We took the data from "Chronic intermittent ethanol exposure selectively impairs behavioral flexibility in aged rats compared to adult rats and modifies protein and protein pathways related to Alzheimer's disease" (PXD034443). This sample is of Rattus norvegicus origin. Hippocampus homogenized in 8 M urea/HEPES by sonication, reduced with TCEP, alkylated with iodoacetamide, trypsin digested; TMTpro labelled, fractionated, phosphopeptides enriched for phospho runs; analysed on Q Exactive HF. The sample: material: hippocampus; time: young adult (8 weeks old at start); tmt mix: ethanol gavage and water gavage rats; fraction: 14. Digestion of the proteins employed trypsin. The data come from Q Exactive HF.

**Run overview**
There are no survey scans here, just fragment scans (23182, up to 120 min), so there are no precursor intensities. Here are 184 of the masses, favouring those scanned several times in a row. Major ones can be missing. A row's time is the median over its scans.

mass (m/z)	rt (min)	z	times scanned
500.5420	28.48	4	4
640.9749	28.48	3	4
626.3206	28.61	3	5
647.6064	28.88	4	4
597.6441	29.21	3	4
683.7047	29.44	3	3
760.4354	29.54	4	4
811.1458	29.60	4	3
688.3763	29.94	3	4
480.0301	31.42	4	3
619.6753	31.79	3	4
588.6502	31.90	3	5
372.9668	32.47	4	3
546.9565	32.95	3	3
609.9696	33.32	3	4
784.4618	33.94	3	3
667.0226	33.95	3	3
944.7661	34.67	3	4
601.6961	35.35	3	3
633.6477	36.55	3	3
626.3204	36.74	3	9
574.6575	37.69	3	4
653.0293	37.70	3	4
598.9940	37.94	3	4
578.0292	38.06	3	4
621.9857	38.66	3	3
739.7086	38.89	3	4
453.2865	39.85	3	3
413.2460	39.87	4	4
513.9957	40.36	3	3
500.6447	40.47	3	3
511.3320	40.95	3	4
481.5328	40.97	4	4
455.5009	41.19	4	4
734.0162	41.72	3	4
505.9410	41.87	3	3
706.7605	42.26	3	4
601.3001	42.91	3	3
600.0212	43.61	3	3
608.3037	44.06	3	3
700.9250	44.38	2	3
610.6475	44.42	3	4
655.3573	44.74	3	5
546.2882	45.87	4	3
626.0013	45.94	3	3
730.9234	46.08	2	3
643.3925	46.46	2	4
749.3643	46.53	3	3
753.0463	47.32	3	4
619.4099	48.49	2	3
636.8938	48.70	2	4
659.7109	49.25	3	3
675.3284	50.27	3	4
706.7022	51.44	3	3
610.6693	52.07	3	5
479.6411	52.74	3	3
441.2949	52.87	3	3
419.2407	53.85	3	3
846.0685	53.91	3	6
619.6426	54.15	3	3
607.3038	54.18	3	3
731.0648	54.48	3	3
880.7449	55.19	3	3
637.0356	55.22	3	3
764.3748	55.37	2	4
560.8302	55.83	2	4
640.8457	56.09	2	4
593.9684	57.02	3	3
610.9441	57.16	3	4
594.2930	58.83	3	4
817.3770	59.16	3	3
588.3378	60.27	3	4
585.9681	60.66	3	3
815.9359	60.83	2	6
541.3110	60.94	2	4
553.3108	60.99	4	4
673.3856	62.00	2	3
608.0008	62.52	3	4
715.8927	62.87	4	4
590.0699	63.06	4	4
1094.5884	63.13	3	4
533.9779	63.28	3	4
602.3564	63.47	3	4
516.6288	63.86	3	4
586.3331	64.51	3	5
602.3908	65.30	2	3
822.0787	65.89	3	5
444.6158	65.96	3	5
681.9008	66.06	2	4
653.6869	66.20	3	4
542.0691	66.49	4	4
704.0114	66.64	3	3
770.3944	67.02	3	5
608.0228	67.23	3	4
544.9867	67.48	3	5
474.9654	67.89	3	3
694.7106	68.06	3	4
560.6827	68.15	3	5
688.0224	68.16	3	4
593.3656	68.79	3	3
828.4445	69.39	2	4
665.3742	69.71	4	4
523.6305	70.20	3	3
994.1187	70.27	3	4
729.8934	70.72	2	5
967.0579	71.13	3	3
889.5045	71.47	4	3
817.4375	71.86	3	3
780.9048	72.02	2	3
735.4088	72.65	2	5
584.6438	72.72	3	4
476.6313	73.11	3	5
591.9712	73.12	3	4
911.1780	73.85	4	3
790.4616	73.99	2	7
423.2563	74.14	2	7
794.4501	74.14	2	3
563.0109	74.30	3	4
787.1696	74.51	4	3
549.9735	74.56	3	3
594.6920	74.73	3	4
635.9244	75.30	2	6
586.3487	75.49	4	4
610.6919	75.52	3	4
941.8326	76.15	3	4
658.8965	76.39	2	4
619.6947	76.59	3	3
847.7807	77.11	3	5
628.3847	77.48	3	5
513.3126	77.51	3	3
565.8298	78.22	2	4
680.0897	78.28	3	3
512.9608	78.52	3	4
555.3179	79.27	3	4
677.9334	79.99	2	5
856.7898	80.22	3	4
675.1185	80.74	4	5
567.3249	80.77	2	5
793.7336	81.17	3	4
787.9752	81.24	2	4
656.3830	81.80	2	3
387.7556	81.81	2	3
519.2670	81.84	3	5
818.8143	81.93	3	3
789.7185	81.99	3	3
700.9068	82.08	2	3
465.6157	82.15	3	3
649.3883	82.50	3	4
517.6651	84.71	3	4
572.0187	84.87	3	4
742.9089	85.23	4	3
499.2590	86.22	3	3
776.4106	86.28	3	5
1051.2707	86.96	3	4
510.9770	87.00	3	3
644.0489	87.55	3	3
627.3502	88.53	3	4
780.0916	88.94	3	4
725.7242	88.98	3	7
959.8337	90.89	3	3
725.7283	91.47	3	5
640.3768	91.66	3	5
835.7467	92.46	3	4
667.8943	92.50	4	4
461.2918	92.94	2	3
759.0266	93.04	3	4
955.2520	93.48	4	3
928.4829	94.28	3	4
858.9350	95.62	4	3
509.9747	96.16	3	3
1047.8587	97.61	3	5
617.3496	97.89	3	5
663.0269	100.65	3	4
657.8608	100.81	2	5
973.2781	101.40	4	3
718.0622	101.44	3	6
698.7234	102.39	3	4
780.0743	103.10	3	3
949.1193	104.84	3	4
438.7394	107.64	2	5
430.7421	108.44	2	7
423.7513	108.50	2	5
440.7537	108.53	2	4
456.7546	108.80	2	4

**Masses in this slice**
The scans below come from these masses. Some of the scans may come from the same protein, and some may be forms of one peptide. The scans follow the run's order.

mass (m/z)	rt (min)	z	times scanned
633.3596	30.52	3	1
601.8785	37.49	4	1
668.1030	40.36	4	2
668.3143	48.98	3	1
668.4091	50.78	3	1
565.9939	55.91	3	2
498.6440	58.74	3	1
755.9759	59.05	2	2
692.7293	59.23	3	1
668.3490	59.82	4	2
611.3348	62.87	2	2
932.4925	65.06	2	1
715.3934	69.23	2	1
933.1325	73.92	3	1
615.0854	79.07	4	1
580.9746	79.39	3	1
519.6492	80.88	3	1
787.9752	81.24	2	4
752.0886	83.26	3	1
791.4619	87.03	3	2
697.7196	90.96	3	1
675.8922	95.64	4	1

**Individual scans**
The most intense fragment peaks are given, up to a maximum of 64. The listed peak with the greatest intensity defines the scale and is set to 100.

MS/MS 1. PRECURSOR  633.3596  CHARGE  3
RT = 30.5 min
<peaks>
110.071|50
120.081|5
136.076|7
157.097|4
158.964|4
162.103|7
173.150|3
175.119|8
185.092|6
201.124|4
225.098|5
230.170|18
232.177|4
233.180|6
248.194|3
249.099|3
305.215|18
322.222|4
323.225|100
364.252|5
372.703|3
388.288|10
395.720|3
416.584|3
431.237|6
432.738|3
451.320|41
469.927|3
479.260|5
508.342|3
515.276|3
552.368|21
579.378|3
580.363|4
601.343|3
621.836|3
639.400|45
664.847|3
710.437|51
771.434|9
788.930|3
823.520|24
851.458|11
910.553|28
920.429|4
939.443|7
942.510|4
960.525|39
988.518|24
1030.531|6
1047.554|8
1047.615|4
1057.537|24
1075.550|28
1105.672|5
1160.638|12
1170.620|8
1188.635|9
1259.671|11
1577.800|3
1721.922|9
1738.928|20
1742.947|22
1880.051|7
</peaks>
Ion assignments: y1 +K(tmtpro) = 451.320 | y2 +T = 552.368 | y3 +S = 639.400 | y4 +A = 710.437 | y5 +L = 823.520 | y6 +S = 910.553 | y7 +H = 1047.615 | b5 = 851.458 | b6 +H = 988.518 | b7 +S = 1075.550 | b8 +L = 1188.635 | b9 +A = 1259.671 | b7-H2O = 1057.537 | b8-H2O = 1170.620 | b10-H2O²⁺ = 664.847 | a6 = 960.525 | a7 = 1047.554 | a8 = 1160.638 | internal-SL = 201.124 | internal-HS = 225.098 | Imm-H = 110.071 | Imm-F = 120.081 | cleaved tag = 305.215
Putative peptide: (tmtpro)-PSFSQHSLASTK(tmtpro)
Match probability: 99%
From: Rho GTPase-activating protein 21 (Arhgap21, A0A8I6GDA1)

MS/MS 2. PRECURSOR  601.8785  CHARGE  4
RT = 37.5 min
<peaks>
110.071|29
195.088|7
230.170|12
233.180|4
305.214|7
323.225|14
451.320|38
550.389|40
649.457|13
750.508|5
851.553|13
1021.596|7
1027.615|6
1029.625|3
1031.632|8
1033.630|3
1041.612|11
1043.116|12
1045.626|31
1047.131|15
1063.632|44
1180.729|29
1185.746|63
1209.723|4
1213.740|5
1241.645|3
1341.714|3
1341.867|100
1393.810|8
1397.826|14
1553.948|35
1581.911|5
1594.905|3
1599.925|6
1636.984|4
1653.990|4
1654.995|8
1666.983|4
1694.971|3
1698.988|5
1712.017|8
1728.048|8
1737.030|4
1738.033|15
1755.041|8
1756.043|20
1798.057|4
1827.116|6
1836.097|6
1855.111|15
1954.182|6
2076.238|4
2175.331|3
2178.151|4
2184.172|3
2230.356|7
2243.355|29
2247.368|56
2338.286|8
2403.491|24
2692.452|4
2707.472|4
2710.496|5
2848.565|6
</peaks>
Ion assignments: y1 +K(tmtpro) = 451.320 | y2 +V = 550.389 | y3 +V = 649.457 | y4 +T = 750.508 | y5 +T = 851.553 | y7 +PD = 1063.632 | b4 = 1341.867 | b6 +PD = 1553.948 | b7 +T = 1654.995 | b8 +T = 1756.043 | b9 +V = 1855.111 | b10 +V = 1954.182 | y7-H2O = 1045.626 | b7-H2O = 1636.984 | b8-H2O = 1738.033 | a8 = 1728.048 | a9 = 1827.116 | cleaved tag = 305.214
Putative peptide: (tmtpro)-K(tmtpro)K(tmtpro)GDPDTTVVK(tmtpro)
Match probability: 99%
From: DNA topoisomerase 2 (Top2b, A0A8I5Y7L4)

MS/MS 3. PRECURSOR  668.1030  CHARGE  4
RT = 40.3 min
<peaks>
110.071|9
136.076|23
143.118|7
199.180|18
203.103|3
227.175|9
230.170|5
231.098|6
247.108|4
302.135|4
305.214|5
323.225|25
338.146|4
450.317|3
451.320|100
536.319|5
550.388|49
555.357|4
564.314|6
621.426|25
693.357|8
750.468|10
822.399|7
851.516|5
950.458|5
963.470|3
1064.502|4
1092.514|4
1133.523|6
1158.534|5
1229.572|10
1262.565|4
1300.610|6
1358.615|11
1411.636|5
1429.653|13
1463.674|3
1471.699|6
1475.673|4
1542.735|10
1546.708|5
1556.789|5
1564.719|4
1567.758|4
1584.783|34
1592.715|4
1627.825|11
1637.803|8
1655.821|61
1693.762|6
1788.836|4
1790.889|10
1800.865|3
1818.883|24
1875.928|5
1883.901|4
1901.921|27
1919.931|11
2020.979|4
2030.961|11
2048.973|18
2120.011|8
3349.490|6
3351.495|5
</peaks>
Ion assignments: y1 +K(tmtpro) = 451.320 | y2 +V = 550.388 | y3 +A = 621.426 | y4 +E = 750.468 | y5 +T = 851.516 | b11 = 1584.783 | b12 +A = 1655.821 | b13 +Y = 1818.883 | b14 +T = 1919.931 | b15 +E = 2048.973 | b16 +A = 2120.011 | b11-NH3 = 1567.758 | b12-H2O = 1637.803 | b13-H2O = 1800.865 | b14-H2O = 1901.921 | b15-H2O = 2030.961 | a11 = 1556.789 | a12 = 1627.825 | a13 = 1790.889 | a15 = 2020.979 | internal-TE-CO = 203.103 | internal-TE = 231.098 | internal-TEA = 302.135 | internal-EAH = 338.146 | Imm-H = 110.071 | Imm-Y = 136.076 | cleaved tag = 305.214
Putative peptide: (tmtpro)-LLEAHEEQNSEAYTEAVK(tmtpro)
Match probability: 90%
From: Beta-soluble NSF attachment protein (Napb, P85969)

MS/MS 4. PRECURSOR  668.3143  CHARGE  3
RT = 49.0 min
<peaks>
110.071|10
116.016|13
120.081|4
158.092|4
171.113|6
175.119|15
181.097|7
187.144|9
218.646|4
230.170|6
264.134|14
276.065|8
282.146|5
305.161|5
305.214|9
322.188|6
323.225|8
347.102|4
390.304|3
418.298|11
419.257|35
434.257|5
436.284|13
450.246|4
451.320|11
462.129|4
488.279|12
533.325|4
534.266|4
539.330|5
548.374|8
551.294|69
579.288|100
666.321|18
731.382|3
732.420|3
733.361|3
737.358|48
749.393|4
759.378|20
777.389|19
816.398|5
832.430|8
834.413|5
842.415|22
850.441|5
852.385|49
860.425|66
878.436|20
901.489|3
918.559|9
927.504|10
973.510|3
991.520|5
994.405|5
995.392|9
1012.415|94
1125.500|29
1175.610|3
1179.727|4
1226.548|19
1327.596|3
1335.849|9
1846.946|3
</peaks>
Ion assignments: y1 +R = 175.119 | y2 +F = 322.188 | y3 +Q = 450.246 | y4 +T = 551.294 | y5 +D = 666.321 | y6 +A = 737.358 | y7 +D = 852.385 | y8 +C(cam) = 1012.415 | y9 +I = 1125.500 | y10 +T = 1226.548 | y11 +T = 1327.596 | b1 +(tmtpro)-N = 419.257 | b2 +C(cam) = 579.288 | b4 +PT = 777.389 | b5 +T = 878.436 | b6 +I = 991.520 | y1-NH3 = 158.092 | y2-NH3 = 305.161 | y4-NH3 = 534.266 | y8-H2O = 994.405 | y8-NH3 = 995.392 | b4-H2O = 759.378 | b5-H2O = 860.425 | b6-H2O = 973.510 | a4 = 749.393 | a5 = 850.441 | internal-C(cam)D = 276.065 | internal-C(cam)DA = 347.102 | internal-C(cam)DAD = 462.129 | Imm-F = 120.081 | cleaved tag = 305.214
Putative peptide: (tmtpro)-NC(cam)PTTIC(cam)DADTQFR
Match probability: 99%
From: Sortilin-related receptor (Sorl1, P0DSP1)

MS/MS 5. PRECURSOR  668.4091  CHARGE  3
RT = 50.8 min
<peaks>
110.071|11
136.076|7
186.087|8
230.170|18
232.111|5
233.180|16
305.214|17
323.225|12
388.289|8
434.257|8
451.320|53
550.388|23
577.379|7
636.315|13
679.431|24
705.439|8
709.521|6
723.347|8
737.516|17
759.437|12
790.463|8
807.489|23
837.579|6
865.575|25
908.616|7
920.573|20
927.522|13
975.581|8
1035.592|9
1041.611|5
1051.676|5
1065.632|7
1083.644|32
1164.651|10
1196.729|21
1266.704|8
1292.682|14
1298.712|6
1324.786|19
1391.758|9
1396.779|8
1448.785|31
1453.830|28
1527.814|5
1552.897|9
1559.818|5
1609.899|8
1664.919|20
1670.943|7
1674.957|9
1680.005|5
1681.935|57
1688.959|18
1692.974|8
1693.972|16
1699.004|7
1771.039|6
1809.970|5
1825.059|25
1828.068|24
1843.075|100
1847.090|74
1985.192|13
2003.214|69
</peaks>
Ion assignments: y1 +K(tmtpro) = 451.320 | y2 +V = 550.388 | y3 +E = 679.431 | y4 +Q = 807.489 | y5 +L = 920.573 | y7 +QW(diox) = 1266.704 | b1 +(tmtpro)-K(tmtpro) = 737.516 | b2 +Q = 865.575 | b3 +W(diox) = 1083.644 | b4 +L = 1196.729 | b5 +Q = 1324.786 | b6 +E = 1453.830 | b7 +V = 1552.897 | y4-NH3 = 790.463 | b3-H2O = 1065.632 | a1 = 709.521 | a2 = 837.579 | precursor = 2003.214 | cleaved tag = 305.214
Putative peptide: (tmtpro)-K(tmtpro)QW(diox)LQEVK(tmtpro)
Match probability: 90%
From: Aspartate aminotransferase, mitochondrial (Got2, P00507)

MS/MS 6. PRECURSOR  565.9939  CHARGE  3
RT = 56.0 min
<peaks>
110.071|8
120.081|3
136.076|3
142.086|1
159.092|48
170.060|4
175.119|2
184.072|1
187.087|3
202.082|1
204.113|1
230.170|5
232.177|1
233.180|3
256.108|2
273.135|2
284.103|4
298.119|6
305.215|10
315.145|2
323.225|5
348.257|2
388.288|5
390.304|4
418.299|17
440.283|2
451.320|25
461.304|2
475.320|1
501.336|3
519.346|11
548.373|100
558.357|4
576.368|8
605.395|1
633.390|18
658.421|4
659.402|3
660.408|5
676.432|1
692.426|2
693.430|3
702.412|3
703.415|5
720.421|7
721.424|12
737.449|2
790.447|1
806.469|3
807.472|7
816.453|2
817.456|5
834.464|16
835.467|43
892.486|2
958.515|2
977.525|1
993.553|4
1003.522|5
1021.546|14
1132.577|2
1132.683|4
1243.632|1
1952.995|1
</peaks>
Ion assignments: y1 +K(tmtpro) = 451.320 | y2 +P = 548.373 | y3 +Q = 676.432 | b1 +(tmtpro)-L = 418.299 | b2 +T = 519.346 | b3 +G = 576.368 | b4 +G = 633.390 | b5 +S = 720.421 | b6 +N = 834.464 | y3-H2O = 658.421 | y3-NH3 = 659.402 | b2-H2O = 501.336 | b3-H2O = 558.357 | b5-H2O = 702.412 | b6-H2O = 816.453 | b7-NH3 = 1003.522 | a1 = 390.304 | a4 = 605.395 | a5 = 692.426 | a6 = 806.469 | internal-SN-H2O = 184.072 | internal-SN = 202.082 | internal-WQ = 315.145 | Imm-W = 159.092 | cleaved tag = 305.215
Putative peptide: (tmtpro)-LTGGSNWQPK(tmtpro)
Match probability: 99%
From: Phosphatidylinositol-binding clathrin assembly protein (Picalm, O55012)

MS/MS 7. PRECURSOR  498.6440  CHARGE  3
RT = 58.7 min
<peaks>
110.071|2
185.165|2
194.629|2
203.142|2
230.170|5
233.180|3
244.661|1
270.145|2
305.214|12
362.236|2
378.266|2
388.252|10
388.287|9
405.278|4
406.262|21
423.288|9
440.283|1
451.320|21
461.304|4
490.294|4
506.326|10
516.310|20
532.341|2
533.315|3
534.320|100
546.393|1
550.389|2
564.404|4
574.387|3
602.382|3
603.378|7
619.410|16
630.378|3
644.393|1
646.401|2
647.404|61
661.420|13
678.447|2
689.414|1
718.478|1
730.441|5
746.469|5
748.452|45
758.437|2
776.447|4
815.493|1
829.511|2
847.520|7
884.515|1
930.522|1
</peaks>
Ion assignments: y1 +K(tmtpro) = 451.320 | y2 +L = 564.404 | y3 +N(-nh3) = 661.420 | y4 +S = 748.452 | y5 +V = 847.520 | b1 +(tmtpro)-T = 406.262 | b2 +Q = 534.320 | b3 +L = 647.404 | b4 +V = 746.469 | b6 +SN(-nh3) = 930.522 | y2-H2O = 546.393 | y3-NH3 = 644.393 | y4-H2O = 730.441 | y5-H2O = 829.511 | b2-H2O = 516.310 | b3-NH3 = 630.378 | b5-H2O = 815.493 | a1 = 378.266 | a2 = 506.326 | a3 = 619.410 | a4 = 718.478 | cleaved tag = 305.214
Putative peptide: (tmtpro)-TQLVSN(-nh3)LK(tmtpro)
Match probability: 75%
Could also be: another sequence or form, 25%
From: Aspartate aminotransferase, mitochondrial (Got2, P00507), if the peptide is right

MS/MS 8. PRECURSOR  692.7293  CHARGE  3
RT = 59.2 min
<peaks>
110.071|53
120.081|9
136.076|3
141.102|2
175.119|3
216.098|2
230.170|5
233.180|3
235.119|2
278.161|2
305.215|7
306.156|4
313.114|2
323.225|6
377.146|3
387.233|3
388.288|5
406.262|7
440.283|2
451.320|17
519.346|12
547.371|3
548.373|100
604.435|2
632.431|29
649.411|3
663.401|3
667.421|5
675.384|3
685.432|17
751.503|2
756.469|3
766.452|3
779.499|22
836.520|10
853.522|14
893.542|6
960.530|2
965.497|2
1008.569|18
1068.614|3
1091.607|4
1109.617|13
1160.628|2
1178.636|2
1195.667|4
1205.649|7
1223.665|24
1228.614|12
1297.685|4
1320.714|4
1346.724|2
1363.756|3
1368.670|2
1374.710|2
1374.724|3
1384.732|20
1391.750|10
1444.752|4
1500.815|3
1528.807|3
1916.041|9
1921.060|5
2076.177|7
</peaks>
Ion assignments: y1 +K(tmtpro) = 451.320 | y2 +P = 548.373 | y3 +H = 685.432 | y4 +A = 756.469 | y5 +P = 853.522 | y7 +TN = 1068.614 | y10 +GGD = 1297.685 | y11 +F = 1444.752 | b1 +(tmtpro)-T = 406.262 | b2 +L = 519.346 | b3 +L = 632.431 | b4 +F = 779.499 | b5 +G = 836.520 | b6 +G = 893.542 | b7 +D = 1008.569 | b8 +T = 1109.617 | b9 +N = 1223.665 | b10 +P = 1320.714 | b11 +A = 1391.750 | b12 +H = 1528.807 | y3-H2O = 667.421 | b8-H2O = 1091.607 | b9-H2O = 1205.649 | b11-NH3 = 1374.724 | a3 = 604.435 | a4 = 751.503 | a9 = 1195.667 | a11 = 1363.756 | a12 = 1500.815 | precursor = 2076.177 | internal-TN = 216.098 | internal-HP = 235.119 | internal-PAH = 306.156 | internal-FGGD = 377.146 | Imm-H = 110.071 | Imm-F = 120.081 | cleaved tag = 305.215
Putative peptide: (tmtpro)-TLLFGGDTNPAHPK(tmtpro)
Match probability: 99%
From: Protein-serine/threonine kinase (Pdk3, A6IPZ9)

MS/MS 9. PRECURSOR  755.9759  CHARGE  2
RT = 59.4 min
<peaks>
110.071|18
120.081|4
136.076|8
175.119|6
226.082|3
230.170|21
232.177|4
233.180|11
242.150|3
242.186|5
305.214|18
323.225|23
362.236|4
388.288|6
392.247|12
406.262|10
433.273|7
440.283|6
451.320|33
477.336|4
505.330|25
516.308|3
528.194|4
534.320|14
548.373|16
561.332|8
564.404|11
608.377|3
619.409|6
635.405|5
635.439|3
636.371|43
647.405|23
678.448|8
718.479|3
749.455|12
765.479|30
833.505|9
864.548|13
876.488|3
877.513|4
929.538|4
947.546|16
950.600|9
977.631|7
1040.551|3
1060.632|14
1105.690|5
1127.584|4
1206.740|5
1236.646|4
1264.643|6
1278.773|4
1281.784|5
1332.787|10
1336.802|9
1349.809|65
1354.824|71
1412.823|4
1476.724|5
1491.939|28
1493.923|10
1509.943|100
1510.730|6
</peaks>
Ion assignments: y1 +K(tmtpro) = 451.320 | y2 +L = 564.404 | y3 +N = 678.448 | y4 +S = 765.479 | y5 +V = 864.548 | y6 +L = 977.631 | y7 +Q = 1105.690 | b1 +(tmtpro)-T = 406.262 | b2 +Q = 534.320 | b3 +L = 647.405 | b5 +VS = 833.505 | b6 +N = 947.546 | b7 +L = 1060.632 | b2-H2O = 516.308 | b6-H2O = 929.538 | a3 = 619.409 | cleaved tag = 305.214
Putative peptide: (tmtpro)-TQLVSNLK(tmtpro)
Match probability: 99%
From: Aspartate aminotransferase, mitochondrial (Got2, P00507)

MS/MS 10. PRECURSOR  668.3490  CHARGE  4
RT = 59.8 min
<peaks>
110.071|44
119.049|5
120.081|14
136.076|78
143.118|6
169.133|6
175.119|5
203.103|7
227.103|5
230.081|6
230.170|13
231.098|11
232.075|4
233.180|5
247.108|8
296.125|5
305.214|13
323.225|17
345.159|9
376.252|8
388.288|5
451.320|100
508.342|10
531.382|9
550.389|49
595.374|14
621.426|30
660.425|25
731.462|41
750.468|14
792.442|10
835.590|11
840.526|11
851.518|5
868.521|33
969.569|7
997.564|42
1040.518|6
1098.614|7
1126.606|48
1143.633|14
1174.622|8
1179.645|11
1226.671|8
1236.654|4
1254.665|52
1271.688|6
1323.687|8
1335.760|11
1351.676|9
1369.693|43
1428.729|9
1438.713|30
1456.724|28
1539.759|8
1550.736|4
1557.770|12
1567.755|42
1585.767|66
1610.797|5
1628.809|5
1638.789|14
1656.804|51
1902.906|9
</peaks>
Against scan 3, this peptide measures about 0.98 Da heavier. Shared peaks include scan 3's y1, y2, y3, y4 and y5. Shifted by that mass: that scan's b11 to 1585.767, b12 to 1656.804.
Ion assignments: y1 +K(tmtpro) = 451.320 | y2 +V = 550.389 | y3 +A = 621.426 | y4 +E = 750.468 | y5 +T = 851.518 | b2 +(tmtpro)-LL = 531.382 | b3 +E = 660.425 | b4 +A = 731.462 | b5 +H = 868.521 | b6 +E = 997.564 | b7 +E = 1126.606 | b8 +Q = 1254.665 | b9 +N(deam) = 1369.693 | b10 +S = 1456.724 | b11 +E = 1585.767 | b12 +A = 1656.804 | b8-H2O = 1236.654 | b9-H2O = 1351.676 | b10-H2O = 1438.713 | b11-H2O = 1567.755 | b12-H2O = 1638.789 | b14-H2O = 1902.906 | a5 = 840.526 | a6 = 969.569 | a7 = 1098.614 | a8 = 1226.671 | a10 = 1428.729 | a11 = 1557.770 | a12 = 1628.809 | internal-TE-CO = 203.103 | internal-TE = 231.098 | Imm-H = 110.071 | Imm-Y = 136.076 | cleaved tag = 305.214
Putative peptide: (tmtpro)-LLEAHEEQN(deam)SEAYTEAVK(tmtpro)
Match probability: 95%
From: Beta-soluble NSF attachment protein (Napb, P85969)

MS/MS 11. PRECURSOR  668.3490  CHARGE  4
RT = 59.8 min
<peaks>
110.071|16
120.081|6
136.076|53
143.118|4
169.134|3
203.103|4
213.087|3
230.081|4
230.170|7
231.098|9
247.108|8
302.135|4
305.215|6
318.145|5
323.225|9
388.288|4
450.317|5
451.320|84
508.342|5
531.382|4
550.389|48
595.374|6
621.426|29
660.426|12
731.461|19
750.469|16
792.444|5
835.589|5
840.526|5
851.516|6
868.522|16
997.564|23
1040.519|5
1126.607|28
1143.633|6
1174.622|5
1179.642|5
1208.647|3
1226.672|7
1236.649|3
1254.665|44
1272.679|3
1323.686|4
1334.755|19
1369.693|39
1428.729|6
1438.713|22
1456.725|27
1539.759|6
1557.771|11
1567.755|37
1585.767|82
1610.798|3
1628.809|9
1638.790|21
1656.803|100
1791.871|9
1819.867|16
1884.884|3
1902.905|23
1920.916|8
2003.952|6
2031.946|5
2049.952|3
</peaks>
The same precursor as scan 10 and at about the same time. Shared peaks include that scan's b10, b11, b12, y1, y2, y3, y4 and y5.
Ion assignments: y1 +K(tmtpro) = 451.320 | y2 +V = 550.389 | y3 +A = 621.426 | y4 +E = 750.469 | y5 +T = 851.516 | b2 +(tmtpro)-LL = 531.382 | b3 +E = 660.426 | b4 +A = 731.461 | b5 +H = 868.522 | b6 +E = 997.564 | b7 +E = 1126.607 | b8 +Q = 1254.665 | b9 +N(deam) = 1369.693 | b10 +S = 1456.725 | b11 +E = 1585.767 | b12 +A = 1656.803 | b13 +Y = 1819.867 | b14 +T = 1920.916 | b15 +E = 2049.952 | b8-H2O = 1236.649 | b10-H2O = 1438.713 | b11-H2O = 1567.755 | b12-H2O = 1638.790 | b14-H2O = 1902.905 | b15-H2O = 2031.946 | a5 = 840.526 | a8 = 1226.672 | a10 = 1428.729 | a11 = 1557.771 | a12 = 1628.809 | a13 = 1791.871 | internal-TE-CO = 203.103 | internal-TE-H2O = 213.087 | internal-TE = 231.098 | internal-TEA = 302.135 | Imm-H = 110.071 | Imm-Y = 136.076 | cleaved tag = 305.215
Putative peptide: (tmtpro)-LLEAHEEQN(deam)SEAYTEAVK(tmtpro)
Match probability: 98%
From: Beta-soluble NSF attachment protein (Napb, P85969)

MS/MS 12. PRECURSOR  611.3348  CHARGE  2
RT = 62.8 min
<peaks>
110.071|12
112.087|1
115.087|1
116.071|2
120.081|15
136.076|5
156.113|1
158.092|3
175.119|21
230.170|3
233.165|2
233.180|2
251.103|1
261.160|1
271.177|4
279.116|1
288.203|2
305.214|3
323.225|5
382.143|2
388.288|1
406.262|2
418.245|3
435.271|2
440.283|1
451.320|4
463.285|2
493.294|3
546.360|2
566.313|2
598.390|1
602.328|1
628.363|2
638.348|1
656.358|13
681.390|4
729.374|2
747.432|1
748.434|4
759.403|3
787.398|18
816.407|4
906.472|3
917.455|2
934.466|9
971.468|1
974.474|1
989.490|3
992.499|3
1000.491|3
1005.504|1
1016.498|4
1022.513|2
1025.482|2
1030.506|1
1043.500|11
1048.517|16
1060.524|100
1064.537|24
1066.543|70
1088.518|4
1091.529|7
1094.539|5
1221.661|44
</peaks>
Ion assignments: y1 +R = 175.119 | y2 +L = 288.203 | y3 +F = 435.271 | y4 +M = 566.313 | y5 +Y = 729.374 | y6 +S = 816.407 | b1 +(tmtpro)-T = 406.262 | b2 +S = 493.294 | b3 +Y = 656.358 | b4 +M = 787.398 | b5 +F = 934.466 | y1-NH3 = 158.092 | y2-NH3 = 271.177 | y3-NH3 = 418.245 | b3-H2O = 638.348 | a3 = 628.363 | a4 = 759.403 | a5 = 906.472 | precursor-H2O²⁺ = 602.328 | precursor = 1221.661 | internal-SYM = 382.143 | Imm-R-NH3 = 112.087 | Imm-F = 120.081 | Imm-Y = 136.076 | cleaved tag = 305.214
Putative peptide: (tmtpro)-TSYMFLR
Match probability: 99%
From: Protein-serine/threonine kinase (Pdk3, A6IPZ9)

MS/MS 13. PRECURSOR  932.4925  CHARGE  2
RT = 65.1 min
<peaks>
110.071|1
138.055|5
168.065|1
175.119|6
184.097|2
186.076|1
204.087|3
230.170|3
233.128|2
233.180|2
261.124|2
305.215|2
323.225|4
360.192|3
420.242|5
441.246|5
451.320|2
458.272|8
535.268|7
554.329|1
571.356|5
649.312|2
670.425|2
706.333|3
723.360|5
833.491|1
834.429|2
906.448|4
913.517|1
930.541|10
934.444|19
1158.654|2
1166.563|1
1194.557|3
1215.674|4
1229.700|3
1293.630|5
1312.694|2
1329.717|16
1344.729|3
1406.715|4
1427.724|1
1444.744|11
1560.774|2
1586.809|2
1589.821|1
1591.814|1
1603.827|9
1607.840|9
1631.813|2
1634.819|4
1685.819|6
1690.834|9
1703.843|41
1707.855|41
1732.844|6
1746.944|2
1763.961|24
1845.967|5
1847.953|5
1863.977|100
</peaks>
Ion assignments: y1 +R = 175.119 | y4 +PSV = 458.272 | y5 +L = 571.356 | y6 +V = 670.425 | y7 +Y = 833.491 | y8 +P = 930.541 | y9 +K(succ) = 1158.654 | y10 +G = 1215.674 | y11 +N = 1329.717 | y12 +D = 1444.744 | b1 +(tmtpro)-D = 420.242 | b2 +D = 535.268 | b3 +N = 649.312 | b4 +G = 706.333 | b5 +K(succ) = 934.444 | b7 +PY = 1194.557 | b8 +V = 1293.630 | b9 +L = 1406.715 | y4-NH3 = 441.246 | y5-NH3 = 554.329 | y8-NH3 = 913.517 | y11-NH3 = 1312.694 | y12-NH3 = 1427.724 | a5 = 906.448 | a7 = 1166.563 | precursor = 1863.977 | internal-PYV = 360.192 | cleaved tag = 305.215
Putative peptide: (tmtpro)-DDNGK(succ)PYVLPSVR
Match probability: 90%
From: Aspartate aminotransferase, mitochondrial (Got2, P00507)

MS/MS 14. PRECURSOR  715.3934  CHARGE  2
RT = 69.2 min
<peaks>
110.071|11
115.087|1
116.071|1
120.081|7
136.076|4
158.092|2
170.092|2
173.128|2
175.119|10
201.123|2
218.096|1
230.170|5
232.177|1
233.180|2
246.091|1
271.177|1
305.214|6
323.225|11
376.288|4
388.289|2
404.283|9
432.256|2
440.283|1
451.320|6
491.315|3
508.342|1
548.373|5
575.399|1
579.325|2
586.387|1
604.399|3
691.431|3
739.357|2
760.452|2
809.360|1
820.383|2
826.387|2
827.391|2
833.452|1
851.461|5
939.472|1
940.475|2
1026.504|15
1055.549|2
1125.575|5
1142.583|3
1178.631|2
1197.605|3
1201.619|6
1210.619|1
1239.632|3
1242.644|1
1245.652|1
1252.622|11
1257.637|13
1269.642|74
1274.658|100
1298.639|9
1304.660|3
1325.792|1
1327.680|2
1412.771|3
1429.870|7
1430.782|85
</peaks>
Ion assignments: y1 +R = 175.119 | y4 +GSL = 432.256 | y5 +F = 579.325 | y6 +C(cam) = 739.357 | y7 +S = 826.387 | y8 +I = 939.472 | y9 +S = 1026.504 | b1 +(tmtpro)-V = 404.283 | b2 +S = 491.315 | b3 +I = 604.399 | b4 +S = 691.431 | b5 +C(cam) = 851.461 | b7 +FG = 1055.549 | b8 +S = 1142.583 | y1-NH3 = 158.092 | y2-NH3 = 271.177 | y7-NH3 = 809.360 | b3-H2O = 586.387 | b5-H2O = 833.452 | a1 = 376.288 | Imm-F = 120.081 | cleaved tag = 305.214
Putative peptide: (tmtpro)-VSISC(cam)FGSLR
Match probability: 99%
From: ubiquitinyl hydrolase 1 (Usp31, D3ZU27)

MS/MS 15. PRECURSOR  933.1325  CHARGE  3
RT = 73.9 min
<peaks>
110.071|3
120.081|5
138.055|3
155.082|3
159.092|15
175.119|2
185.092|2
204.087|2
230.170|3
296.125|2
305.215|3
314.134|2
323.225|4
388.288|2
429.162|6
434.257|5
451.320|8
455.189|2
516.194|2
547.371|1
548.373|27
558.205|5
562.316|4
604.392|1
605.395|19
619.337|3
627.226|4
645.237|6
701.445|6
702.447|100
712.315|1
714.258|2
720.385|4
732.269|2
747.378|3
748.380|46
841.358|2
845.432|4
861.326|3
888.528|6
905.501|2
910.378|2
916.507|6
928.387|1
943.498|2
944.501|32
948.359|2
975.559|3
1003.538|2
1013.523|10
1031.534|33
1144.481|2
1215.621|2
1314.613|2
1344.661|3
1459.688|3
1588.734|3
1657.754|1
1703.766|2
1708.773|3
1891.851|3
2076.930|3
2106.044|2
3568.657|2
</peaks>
Ion assignments: y1 +K(tmtpro) = 451.320 | y2 +P = 548.373 | y3 +G = 605.395 | y4 +P = 702.447 | y5 +W = 888.528 | y6 +S = 975.559 | b1 +(tmtpro)-E = 434.257 | b2 +Q = 562.316 | b3 +G = 619.337 | b4 +E = 748.380 | b5 +P = 845.432 | b6 +V = 944.501 | b7 +S = 1031.534 | b9 +PS = 1215.621 | b10 +E = 1344.661 | b11 +D = 1459.688 | b12 +E = 1588.734 | b7-H2O = 1013.523 | b13-H2O = 1657.754 | b15-H2O = 1891.851 | a4 = 720.385 | a6 = 916.507 | a7 = 1003.538 | internal-PG = 155.082 | internal-SP = 185.092 | internal-PSE-H2O = 296.125 | internal-PSE = 314.134 | internal-PSED = 429.162 | internal-PSEDE = 558.205 | internal-PSEDES = 645.237 | Imm-F = 120.081 | Imm-W = 159.092 | cleaved tag = 305.215
Putative peptide: (tmtpro)-EQGEPVSPSEDESFSWPGPK(tmtpro)
Match probability: 99%
From: Rho GTPase-activating protein 21 (Arhgap21, A0A8I6GDA1)

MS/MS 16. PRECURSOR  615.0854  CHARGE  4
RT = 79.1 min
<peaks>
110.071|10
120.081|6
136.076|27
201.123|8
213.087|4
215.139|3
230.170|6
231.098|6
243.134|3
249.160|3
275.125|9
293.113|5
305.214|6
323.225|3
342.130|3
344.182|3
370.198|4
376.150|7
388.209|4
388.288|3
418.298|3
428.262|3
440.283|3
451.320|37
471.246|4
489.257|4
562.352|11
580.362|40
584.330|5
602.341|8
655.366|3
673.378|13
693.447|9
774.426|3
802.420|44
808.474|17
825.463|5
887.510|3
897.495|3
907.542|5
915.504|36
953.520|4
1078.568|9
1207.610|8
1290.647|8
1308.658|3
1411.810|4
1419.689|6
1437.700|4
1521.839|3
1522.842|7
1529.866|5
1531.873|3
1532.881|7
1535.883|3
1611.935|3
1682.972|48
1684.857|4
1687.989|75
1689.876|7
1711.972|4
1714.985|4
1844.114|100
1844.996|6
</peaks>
Ion assignments: y1 +K(tmtpro) = 451.320 | y2 +E = 580.362 | y3 +I = 693.447 | y4 +D = 808.474 | y5 +V = 907.542 | b2 +HH = 275.125 | b3 +I = 388.209 | b4 +T = 489.257 | b5 +I = 602.341 | b6 +A = 673.378 | b7 +E = 802.420 | b8 +I = 915.504 | b9 +Y = 1078.568 | b10 +E = 1207.610 | b11 +T = 1308.658 | b12 +E = 1437.700 | y2-H2O = 562.352 | b3-H2O = 370.198 | b4-H2O = 471.246 | b5-H2O = 584.330 | b6-H2O = 655.366 | b8-H2O = 897.495 | b11-H2O = 1290.647 | b12-H2O = 1419.689 | a7 = 774.426 | a8 = 887.510 | internal-ET-H2O = 213.087 | internal-IT = 215.139 | internal-ET = 231.098 | internal-EI = 243.134 | internal-YE = 293.113 | internal-TEL = 344.182 | Imm-H = 110.071 | Imm-Y = 136.076 | cleaved tag = 305.214
Putative peptide: HHITIAEIYETELVDIEK(tmtpro)
Match probability: 99%
From: Beta-soluble NSF attachment protein (Napb, P85969)

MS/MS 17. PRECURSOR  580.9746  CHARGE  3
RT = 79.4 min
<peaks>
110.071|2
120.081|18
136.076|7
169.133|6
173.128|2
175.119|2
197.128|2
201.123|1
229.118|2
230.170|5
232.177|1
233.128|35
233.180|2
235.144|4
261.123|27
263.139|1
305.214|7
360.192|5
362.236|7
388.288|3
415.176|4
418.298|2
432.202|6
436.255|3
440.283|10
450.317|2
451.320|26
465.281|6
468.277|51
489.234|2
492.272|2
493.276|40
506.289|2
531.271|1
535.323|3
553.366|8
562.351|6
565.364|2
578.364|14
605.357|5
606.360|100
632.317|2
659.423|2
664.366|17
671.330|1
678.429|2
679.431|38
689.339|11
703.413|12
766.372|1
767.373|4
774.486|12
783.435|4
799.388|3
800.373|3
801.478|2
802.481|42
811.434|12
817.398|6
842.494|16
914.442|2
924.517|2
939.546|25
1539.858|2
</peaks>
Ion assignments: y1 +R = 175.119 | y3 +PC(cam) = 432.202 | y4 +V = 531.271 | y5 +T = 632.317 | y6 +G = 689.339 | y7 +Q = 817.398 | b1 +(tmtpro)-M = 436.255 | b2 +V = 535.323 | b3 +E = 664.366 | b4 +F = 811.434 | b5 +L = 924.517 | y3-NH3 = 415.176 | y6-H2O = 671.330 | y7-H2O = 799.388 | y7-NH3 = 800.373 | a4 = 783.435 | Imm-F = 120.081 | cleaved tag = 305.214
Putative peptide: (tmtpro)-MVEFLQGTVPC(cam)R
Match probability: 90%
From: 60S ribosomal export protein NMD3 (Nmd3, F6PUQ7)

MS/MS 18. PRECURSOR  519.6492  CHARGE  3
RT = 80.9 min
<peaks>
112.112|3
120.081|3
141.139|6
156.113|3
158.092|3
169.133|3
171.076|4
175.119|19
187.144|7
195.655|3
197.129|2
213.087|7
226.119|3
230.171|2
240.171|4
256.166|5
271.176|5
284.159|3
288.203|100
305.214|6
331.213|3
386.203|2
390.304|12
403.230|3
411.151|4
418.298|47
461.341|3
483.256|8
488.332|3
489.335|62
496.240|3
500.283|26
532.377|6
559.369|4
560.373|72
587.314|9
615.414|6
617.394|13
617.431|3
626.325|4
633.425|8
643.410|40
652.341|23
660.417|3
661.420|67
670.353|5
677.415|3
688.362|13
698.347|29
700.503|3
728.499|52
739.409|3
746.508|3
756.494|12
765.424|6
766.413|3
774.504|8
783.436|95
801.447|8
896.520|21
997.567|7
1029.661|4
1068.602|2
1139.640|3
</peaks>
Ion assignments: y1 +R = 175.119 | y2 +L = 288.203 | y3 +D = 403.230 | y4 +P = 500.283 | y5 +S = 587.314 | y6 +T(-h2o) = 670.353 | y7 +L = 783.436 | y8 +I = 896.520 | y9 +T = 997.567 | y10 +A = 1068.602 | y11 +A = 1139.640 | b1 +(tmtpro)-I = 418.298 | b2 +A = 489.335 | b3 +A = 560.373 | b4 +T = 661.420 | b5 +I = 774.504 | y1-NH3 = 158.092 | y2-NH3 = 271.176 | y3-NH3 = 386.203 | y4-NH3 = 483.256 | y6-H2O = 652.341 | y7-H2O = 765.424 | y7-NH3 = 766.413 | b4-H2O = 643.410 | b5-H2O = 756.494 | a1 = 390.304 | a2 = 461.341 | a3 = 532.377 | a4 = 633.425 | a5 = 746.508 | internal-LT(-h2o)-CO = 169.133 | internal-T(-h2o)S = 171.076 | internal-LT(-h2o) = 197.129 | internal-PD = 213.087 | internal-LT(-h2o)S = 284.159 | cleaved tag = 305.214
Putative peptide: (tmtpro)-IAATILT(-h2o)SPDLR
Match probability: 80%
Could also be: another sequence or form, 20%
From: Aspartate aminotransferase, mitochondrial (Got2, P00507), if the peptide is right

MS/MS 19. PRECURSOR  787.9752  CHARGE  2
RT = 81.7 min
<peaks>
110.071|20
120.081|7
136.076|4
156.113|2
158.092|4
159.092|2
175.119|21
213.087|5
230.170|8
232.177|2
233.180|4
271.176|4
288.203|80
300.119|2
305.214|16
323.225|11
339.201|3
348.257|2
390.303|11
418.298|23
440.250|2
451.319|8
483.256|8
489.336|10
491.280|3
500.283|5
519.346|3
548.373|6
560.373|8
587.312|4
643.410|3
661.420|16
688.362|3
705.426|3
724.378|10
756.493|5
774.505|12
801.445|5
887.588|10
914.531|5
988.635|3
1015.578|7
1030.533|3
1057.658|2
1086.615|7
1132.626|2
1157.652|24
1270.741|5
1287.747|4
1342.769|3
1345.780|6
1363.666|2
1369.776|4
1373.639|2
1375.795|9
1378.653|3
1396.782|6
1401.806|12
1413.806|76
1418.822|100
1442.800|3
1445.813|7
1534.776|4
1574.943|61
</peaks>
Ion assignments: y1 +R = 175.119 | y2 +L = 288.203 | y4 +PD = 500.283 | y5 +S = 587.312 | y6 +T = 688.362 | y7 +L = 801.445 | y8 +I = 914.531 | y9 +T = 1015.578 | y10 +A = 1086.615 | y11 +A = 1157.652 | b1 +(tmtpro)-I = 418.298 | b2 +A = 489.336 | b3 +A = 560.373 | b4 +T = 661.420 | b5 +I = 774.505 | b6 +L = 887.588 | b7 +T = 988.635 | b10 +SPD = 1287.747 | y1-NH3 = 158.092 | y2-NH3 = 271.176 | y4-NH3 = 483.256 | b4-H2O = 643.410 | b5-H2O = 756.493 | b8-H2O = 1057.658 | a1 = 390.303 | precursor = 1574.943 | internal-SPD = 300.119 | cleaved tag = 305.214
Putative peptide: (tmtpro)-IAATILTSPDLR
Match probability: 99%
From: Aspartate aminotransferase, mitochondrial (Got2, P00507)

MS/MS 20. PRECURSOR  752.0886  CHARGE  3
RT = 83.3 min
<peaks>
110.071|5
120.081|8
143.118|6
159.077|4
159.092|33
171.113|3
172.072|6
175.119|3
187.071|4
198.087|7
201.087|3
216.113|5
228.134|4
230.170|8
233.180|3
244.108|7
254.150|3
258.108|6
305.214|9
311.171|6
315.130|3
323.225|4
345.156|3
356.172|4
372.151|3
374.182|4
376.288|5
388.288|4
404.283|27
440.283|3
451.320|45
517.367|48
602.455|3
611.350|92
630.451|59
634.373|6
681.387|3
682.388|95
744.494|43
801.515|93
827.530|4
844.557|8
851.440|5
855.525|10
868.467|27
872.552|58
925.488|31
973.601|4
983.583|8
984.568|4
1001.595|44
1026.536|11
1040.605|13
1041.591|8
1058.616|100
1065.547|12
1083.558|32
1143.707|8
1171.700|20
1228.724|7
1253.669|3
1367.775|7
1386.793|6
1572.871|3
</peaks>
Ion assignments: y1 +K(tmtpro) = 451.320 | y2 +C(cam) = 611.350 | y3 +A = 682.388 | y4 +W = 868.467 | y5 +G = 925.488 | y6 +T = 1026.536 | y7 +G = 1083.558 | y9 +GI = 1253.669 | b1 +(tmtpro)-V = 404.283 | b2 +L = 517.367 | b3 +I = 630.451 | b4 +N = 744.494 | b5 +G = 801.515 | b6 +A = 872.552 | b7 +E = 1001.595 | b8 +G = 1058.616 | b9 +I = 1171.700 | b10 +G = 1228.724 | b12 +TG = 1386.793 | b13 +W = 1572.871 | y4-NH3 = 851.440 | y7-H2O = 1065.547 | b6-NH3 = 855.525 | b7-H2O = 983.583 | b7-NH3 = 984.568 | b8-H2O = 1040.605 | b8-NH3 = 1041.591 | a1 = 376.288 | a3 = 602.455 | a6 = 844.557 | a7 = 973.601 | a9 = 1143.707 | internal-GI-CO = 143.118 | internal-GT = 159.077 | internal-GI = 171.113 | internal-NG = 172.072 | internal-EG = 187.071 | internal-AE = 201.087 | internal-GW-CO = 216.113 | internal-IN = 228.134 | internal-GW = 244.108 | internal-GAE = 258.108 | internal-GAEG = 315.130 | internal-TGW = 345.156 | internal-NGAE = 372.151 | Imm-W = 159.092 | cleaved tag = 305.214
Putative peptide: (tmtpro)-VLINGAEGIGTGWAC(cam)K(tmtpro)
Match probability: 99%
From: DNA topoisomerase 2 (Top2b, A0A8I5Y7L4)

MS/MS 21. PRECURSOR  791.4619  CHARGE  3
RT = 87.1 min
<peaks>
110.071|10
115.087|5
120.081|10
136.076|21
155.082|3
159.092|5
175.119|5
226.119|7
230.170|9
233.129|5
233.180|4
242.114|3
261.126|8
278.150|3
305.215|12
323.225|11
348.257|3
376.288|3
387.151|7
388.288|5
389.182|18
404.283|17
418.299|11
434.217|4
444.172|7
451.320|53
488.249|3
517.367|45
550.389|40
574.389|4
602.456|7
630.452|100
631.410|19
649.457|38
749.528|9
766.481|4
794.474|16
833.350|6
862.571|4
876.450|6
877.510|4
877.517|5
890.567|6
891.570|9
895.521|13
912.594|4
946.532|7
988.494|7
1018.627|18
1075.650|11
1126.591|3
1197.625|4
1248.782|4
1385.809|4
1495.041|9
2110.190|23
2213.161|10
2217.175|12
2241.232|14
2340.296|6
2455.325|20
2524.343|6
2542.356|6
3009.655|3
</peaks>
Ion assignments: y1 +K(tmtpro) = 451.320 | y2 +V = 550.389 | y3 +V = 649.457 | b1 +(tmtpro)-V = 404.283 | b2 +L = 517.367 | b3 +I = 630.452 | b5 +PY = 890.567 | b6 +Q = 1018.627 | b7 +G = 1075.650 | a1 = 376.288 | a3 = 602.456 | a5 = 862.571 | internal-GP = 155.082 | internal-PY-CO = 233.129 | internal-GPS = 242.114 | internal-PY = 261.126 | internal-PSSD = 387.151 | internal-PYQ = 389.182 | Imm-Y = 136.076 | cleaved tag = 305.215
Putative peptide: (tmtpro)-VLIPYQGPSSDYVVVK(tmtpro)
Match probability: 99%
From: Sortilin-related receptor (Sorl1, P0DSP1)

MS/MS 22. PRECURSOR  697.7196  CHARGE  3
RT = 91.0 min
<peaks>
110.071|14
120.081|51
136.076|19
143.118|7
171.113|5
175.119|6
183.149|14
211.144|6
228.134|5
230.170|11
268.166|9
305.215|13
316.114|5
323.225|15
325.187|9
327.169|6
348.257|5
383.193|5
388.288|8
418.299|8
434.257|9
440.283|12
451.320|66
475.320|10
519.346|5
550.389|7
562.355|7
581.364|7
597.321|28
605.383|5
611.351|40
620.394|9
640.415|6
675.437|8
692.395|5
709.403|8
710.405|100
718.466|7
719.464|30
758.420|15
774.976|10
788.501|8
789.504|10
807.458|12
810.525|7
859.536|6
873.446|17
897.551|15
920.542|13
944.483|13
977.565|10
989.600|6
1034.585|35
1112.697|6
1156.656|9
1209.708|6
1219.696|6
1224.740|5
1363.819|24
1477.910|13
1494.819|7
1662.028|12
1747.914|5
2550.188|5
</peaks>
Ion assignments: y1 +K(tmtpro) = 451.320 | y2 +C(cam) = 611.351 | y3 +F = 758.420 | y4 +D = 873.446 | y5 +A = 944.483 | y11 = 1494.819 | b1 +(tmtpro)-E = 434.257 | b2 +Y = 597.321 | b3 +L = 710.405 | b4 +P = 807.458 | b5 +I = 920.542 | b6 +G = 977.565 | b7 +G = 1034.585 | b3-H2O = 692.395 | internal-IG-CO = 143.118 | internal-IG = 171.113 | internal-LP-CO = 183.149 | internal-LP = 211.144 | internal-IGG = 228.134 | internal-PIG = 268.166 | internal-PIGG = 325.187 | Imm-F = 120.081 | Imm-Y = 136.076 | cleaved tag = 305.215
Putative peptide: (tmtpro)-EYLPIGGLADFC(cam)K(tmtpro)
Match probability: 99%
From: Aspartate aminotransferase, mitochondrial (Got2, P00507)

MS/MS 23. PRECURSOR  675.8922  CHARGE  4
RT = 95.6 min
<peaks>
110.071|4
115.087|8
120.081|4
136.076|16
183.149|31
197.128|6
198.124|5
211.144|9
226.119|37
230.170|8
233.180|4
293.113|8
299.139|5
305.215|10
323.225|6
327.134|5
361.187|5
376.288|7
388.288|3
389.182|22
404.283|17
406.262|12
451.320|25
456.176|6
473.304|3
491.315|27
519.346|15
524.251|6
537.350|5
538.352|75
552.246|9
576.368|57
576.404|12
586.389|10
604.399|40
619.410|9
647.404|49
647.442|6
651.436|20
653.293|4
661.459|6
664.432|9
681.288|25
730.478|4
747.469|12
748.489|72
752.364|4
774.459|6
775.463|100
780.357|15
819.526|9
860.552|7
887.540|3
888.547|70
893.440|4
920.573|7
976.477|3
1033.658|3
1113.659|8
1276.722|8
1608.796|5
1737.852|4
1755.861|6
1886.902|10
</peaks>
Ion assignments: y1 +K(tmtpro) = 451.320 | y2 +S = 538.352 | y3 +I = 651.436 | y4 +P = 748.489 | y5 +A = 819.526 | y6 +T = 920.573 | y7 +L = 1033.658 | b1 +(tmtpro)-T = 406.262 | b2 +L = 519.346 | b3 +G = 576.368 | b4 +A = 647.404 | b5 +Q = 775.463 | b6 +L = 888.547 | b8 +PQ = 1113.659 | b9 +Y = 1276.722 | y4-H2O = 730.478 | a4 = 619.410 | a5 = 747.469 | a6 = 860.552 | internal-LP-CO = 183.149 | internal-PQ-CO = 198.124 | internal-LP = 211.144 | internal-PQ = 226.119 | internal-YE = 293.113 | internal-YY-CO = 299.139 | internal-YY = 327.134 | internal-PQY = 389.182 | internal-YYE = 456.176 | internal-PQYY = 552.246 | internal-PQYYE = 681.288 | internal-PQYYEV = 780.357 | Imm-Y = 136.076 | cleaved tag = 305.215
Putative peptide: (tmtpro)-TLGAQLPQYYEVLTAPISK(tmtpro)
Match probability: 99%
From: Pyridine nucleotide-disulfide oxidoreductase domain-containing protein 2 (Pyroxd2, Q68FT3)

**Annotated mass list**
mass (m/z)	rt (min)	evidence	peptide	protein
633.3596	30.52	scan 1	(tmtpro)-PSFSQHSLASTK(tmtpro)	Arhgap21
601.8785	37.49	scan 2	(tmtpro)-K(tmtpro)K(tmtpro)GDPDTTVVK(tmtpro)	Top2b
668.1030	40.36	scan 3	(tmtpro)-LLEAHEEQNSEAYTEAVK(tmtpro)	Napb
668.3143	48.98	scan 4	(tmtpro)-NC(cam)PTTIC(cam)DADTQFR	Sorl1
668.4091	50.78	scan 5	(tmtpro)-K(tmtpro)QW(diox)LQEVK(tmtpro)	Got2
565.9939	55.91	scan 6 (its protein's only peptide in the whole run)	(tmtpro)-LTGGSNWQPK(tmtpro)	Picalm (rests on one peptide)
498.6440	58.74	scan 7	(tmtpro)-TQLVSN(-nh3)LK(tmtpro) (uncertain)	Got2, if the peptide is right
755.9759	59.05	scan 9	(tmtpro)-TQLVSNLK(tmtpro)	Got2
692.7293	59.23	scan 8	(tmtpro)-TLLFGGDTNPAHPK(tmtpro)	Pdk3
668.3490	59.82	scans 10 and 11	(tmtpro)-LLEAHEEQN(deam)SEAYTEAVK(tmtpro)	Napb
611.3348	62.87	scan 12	(tmtpro)-TSYMFLR	Pdk3
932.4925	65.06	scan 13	(tmtpro)-DDNGK(succ)PYVLPSVR	Got2
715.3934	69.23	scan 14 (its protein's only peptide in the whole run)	(tmtpro)-VSISC(cam)FGSLR	Usp31 (rests on one peptide)
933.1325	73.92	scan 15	(tmtpro)-EQGEPVSPSEDESFSWPGPK(tmtpro)	Arhgap21
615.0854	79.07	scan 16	HHITIAEIYETELVDIEK(tmtpro)	Napb
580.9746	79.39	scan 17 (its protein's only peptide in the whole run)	(tmtpro)-MVEFLQGTVPC(cam)R	Nmd3 (rests on one peptide)
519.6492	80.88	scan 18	(tmtpro)-IAATILT(-h2o)SPDLR (uncertain)	Got2, if the peptide is right
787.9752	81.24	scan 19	(tmtpro)-IAATILTSPDLR	Got2
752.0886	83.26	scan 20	(tmtpro)-VLINGAEGIGTGWAC(cam)K(tmtpro)	Top2b
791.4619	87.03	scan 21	(tmtpro)-VLIPYQGPSSDYVVVK(tmtpro)	Sorl1
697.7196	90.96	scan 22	(tmtpro)-EYLPIGGLADFC(cam)K(tmtpro)	Got2
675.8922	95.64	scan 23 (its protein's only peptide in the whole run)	(tmtpro)-TLGAQLPQYYEVLTAPISK(tmtpro)	Pyroxd2 (rests on one peptide)

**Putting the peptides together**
- Scans 1 and 15: 2 peptides of Rho GTPase-activating protein 21 (Arhgap21, A0A8I6GDA1). These scans cover residues 34-53 and 638-649 of its 1981 residues.
- Scans 2 and 20: 2 peptides of DNA topoisomerase 2 (Top2b, A0A8I5Y7L4). These scans cover residues 857-872 and 1249-1259 of its 1614 residues.
- Scans 3, 10, 11 and 16: 2 peptides of Beta-soluble NSF attachment protein (Napb, P85969). These scans cover residues 123-140 and 246-263 of its 297 residues.
- Scans 4 and 21: 2 peptides of Sortilin-related receptor (Sorl1, P0DSP1). These scans cover residues 1111-1124 and 1912-1927 of its 2215 residues.
- Scans 5, 9, 13, 19 and 22: 5 peptides of Aspartate aminotransferase, mitochondrial (Got2, P00507). These scans cover residues 69-81, 95-107, 326-345 and 356-363 of its 430 residues. Scans 7 and 18 may belong here too.
- Scans 8 and 12: 2 peptides of Protein-serine/threonine kinase (Pdk3, A6IPZ9). These scans cover residues 44-50 and 169-182 of its 415 residues.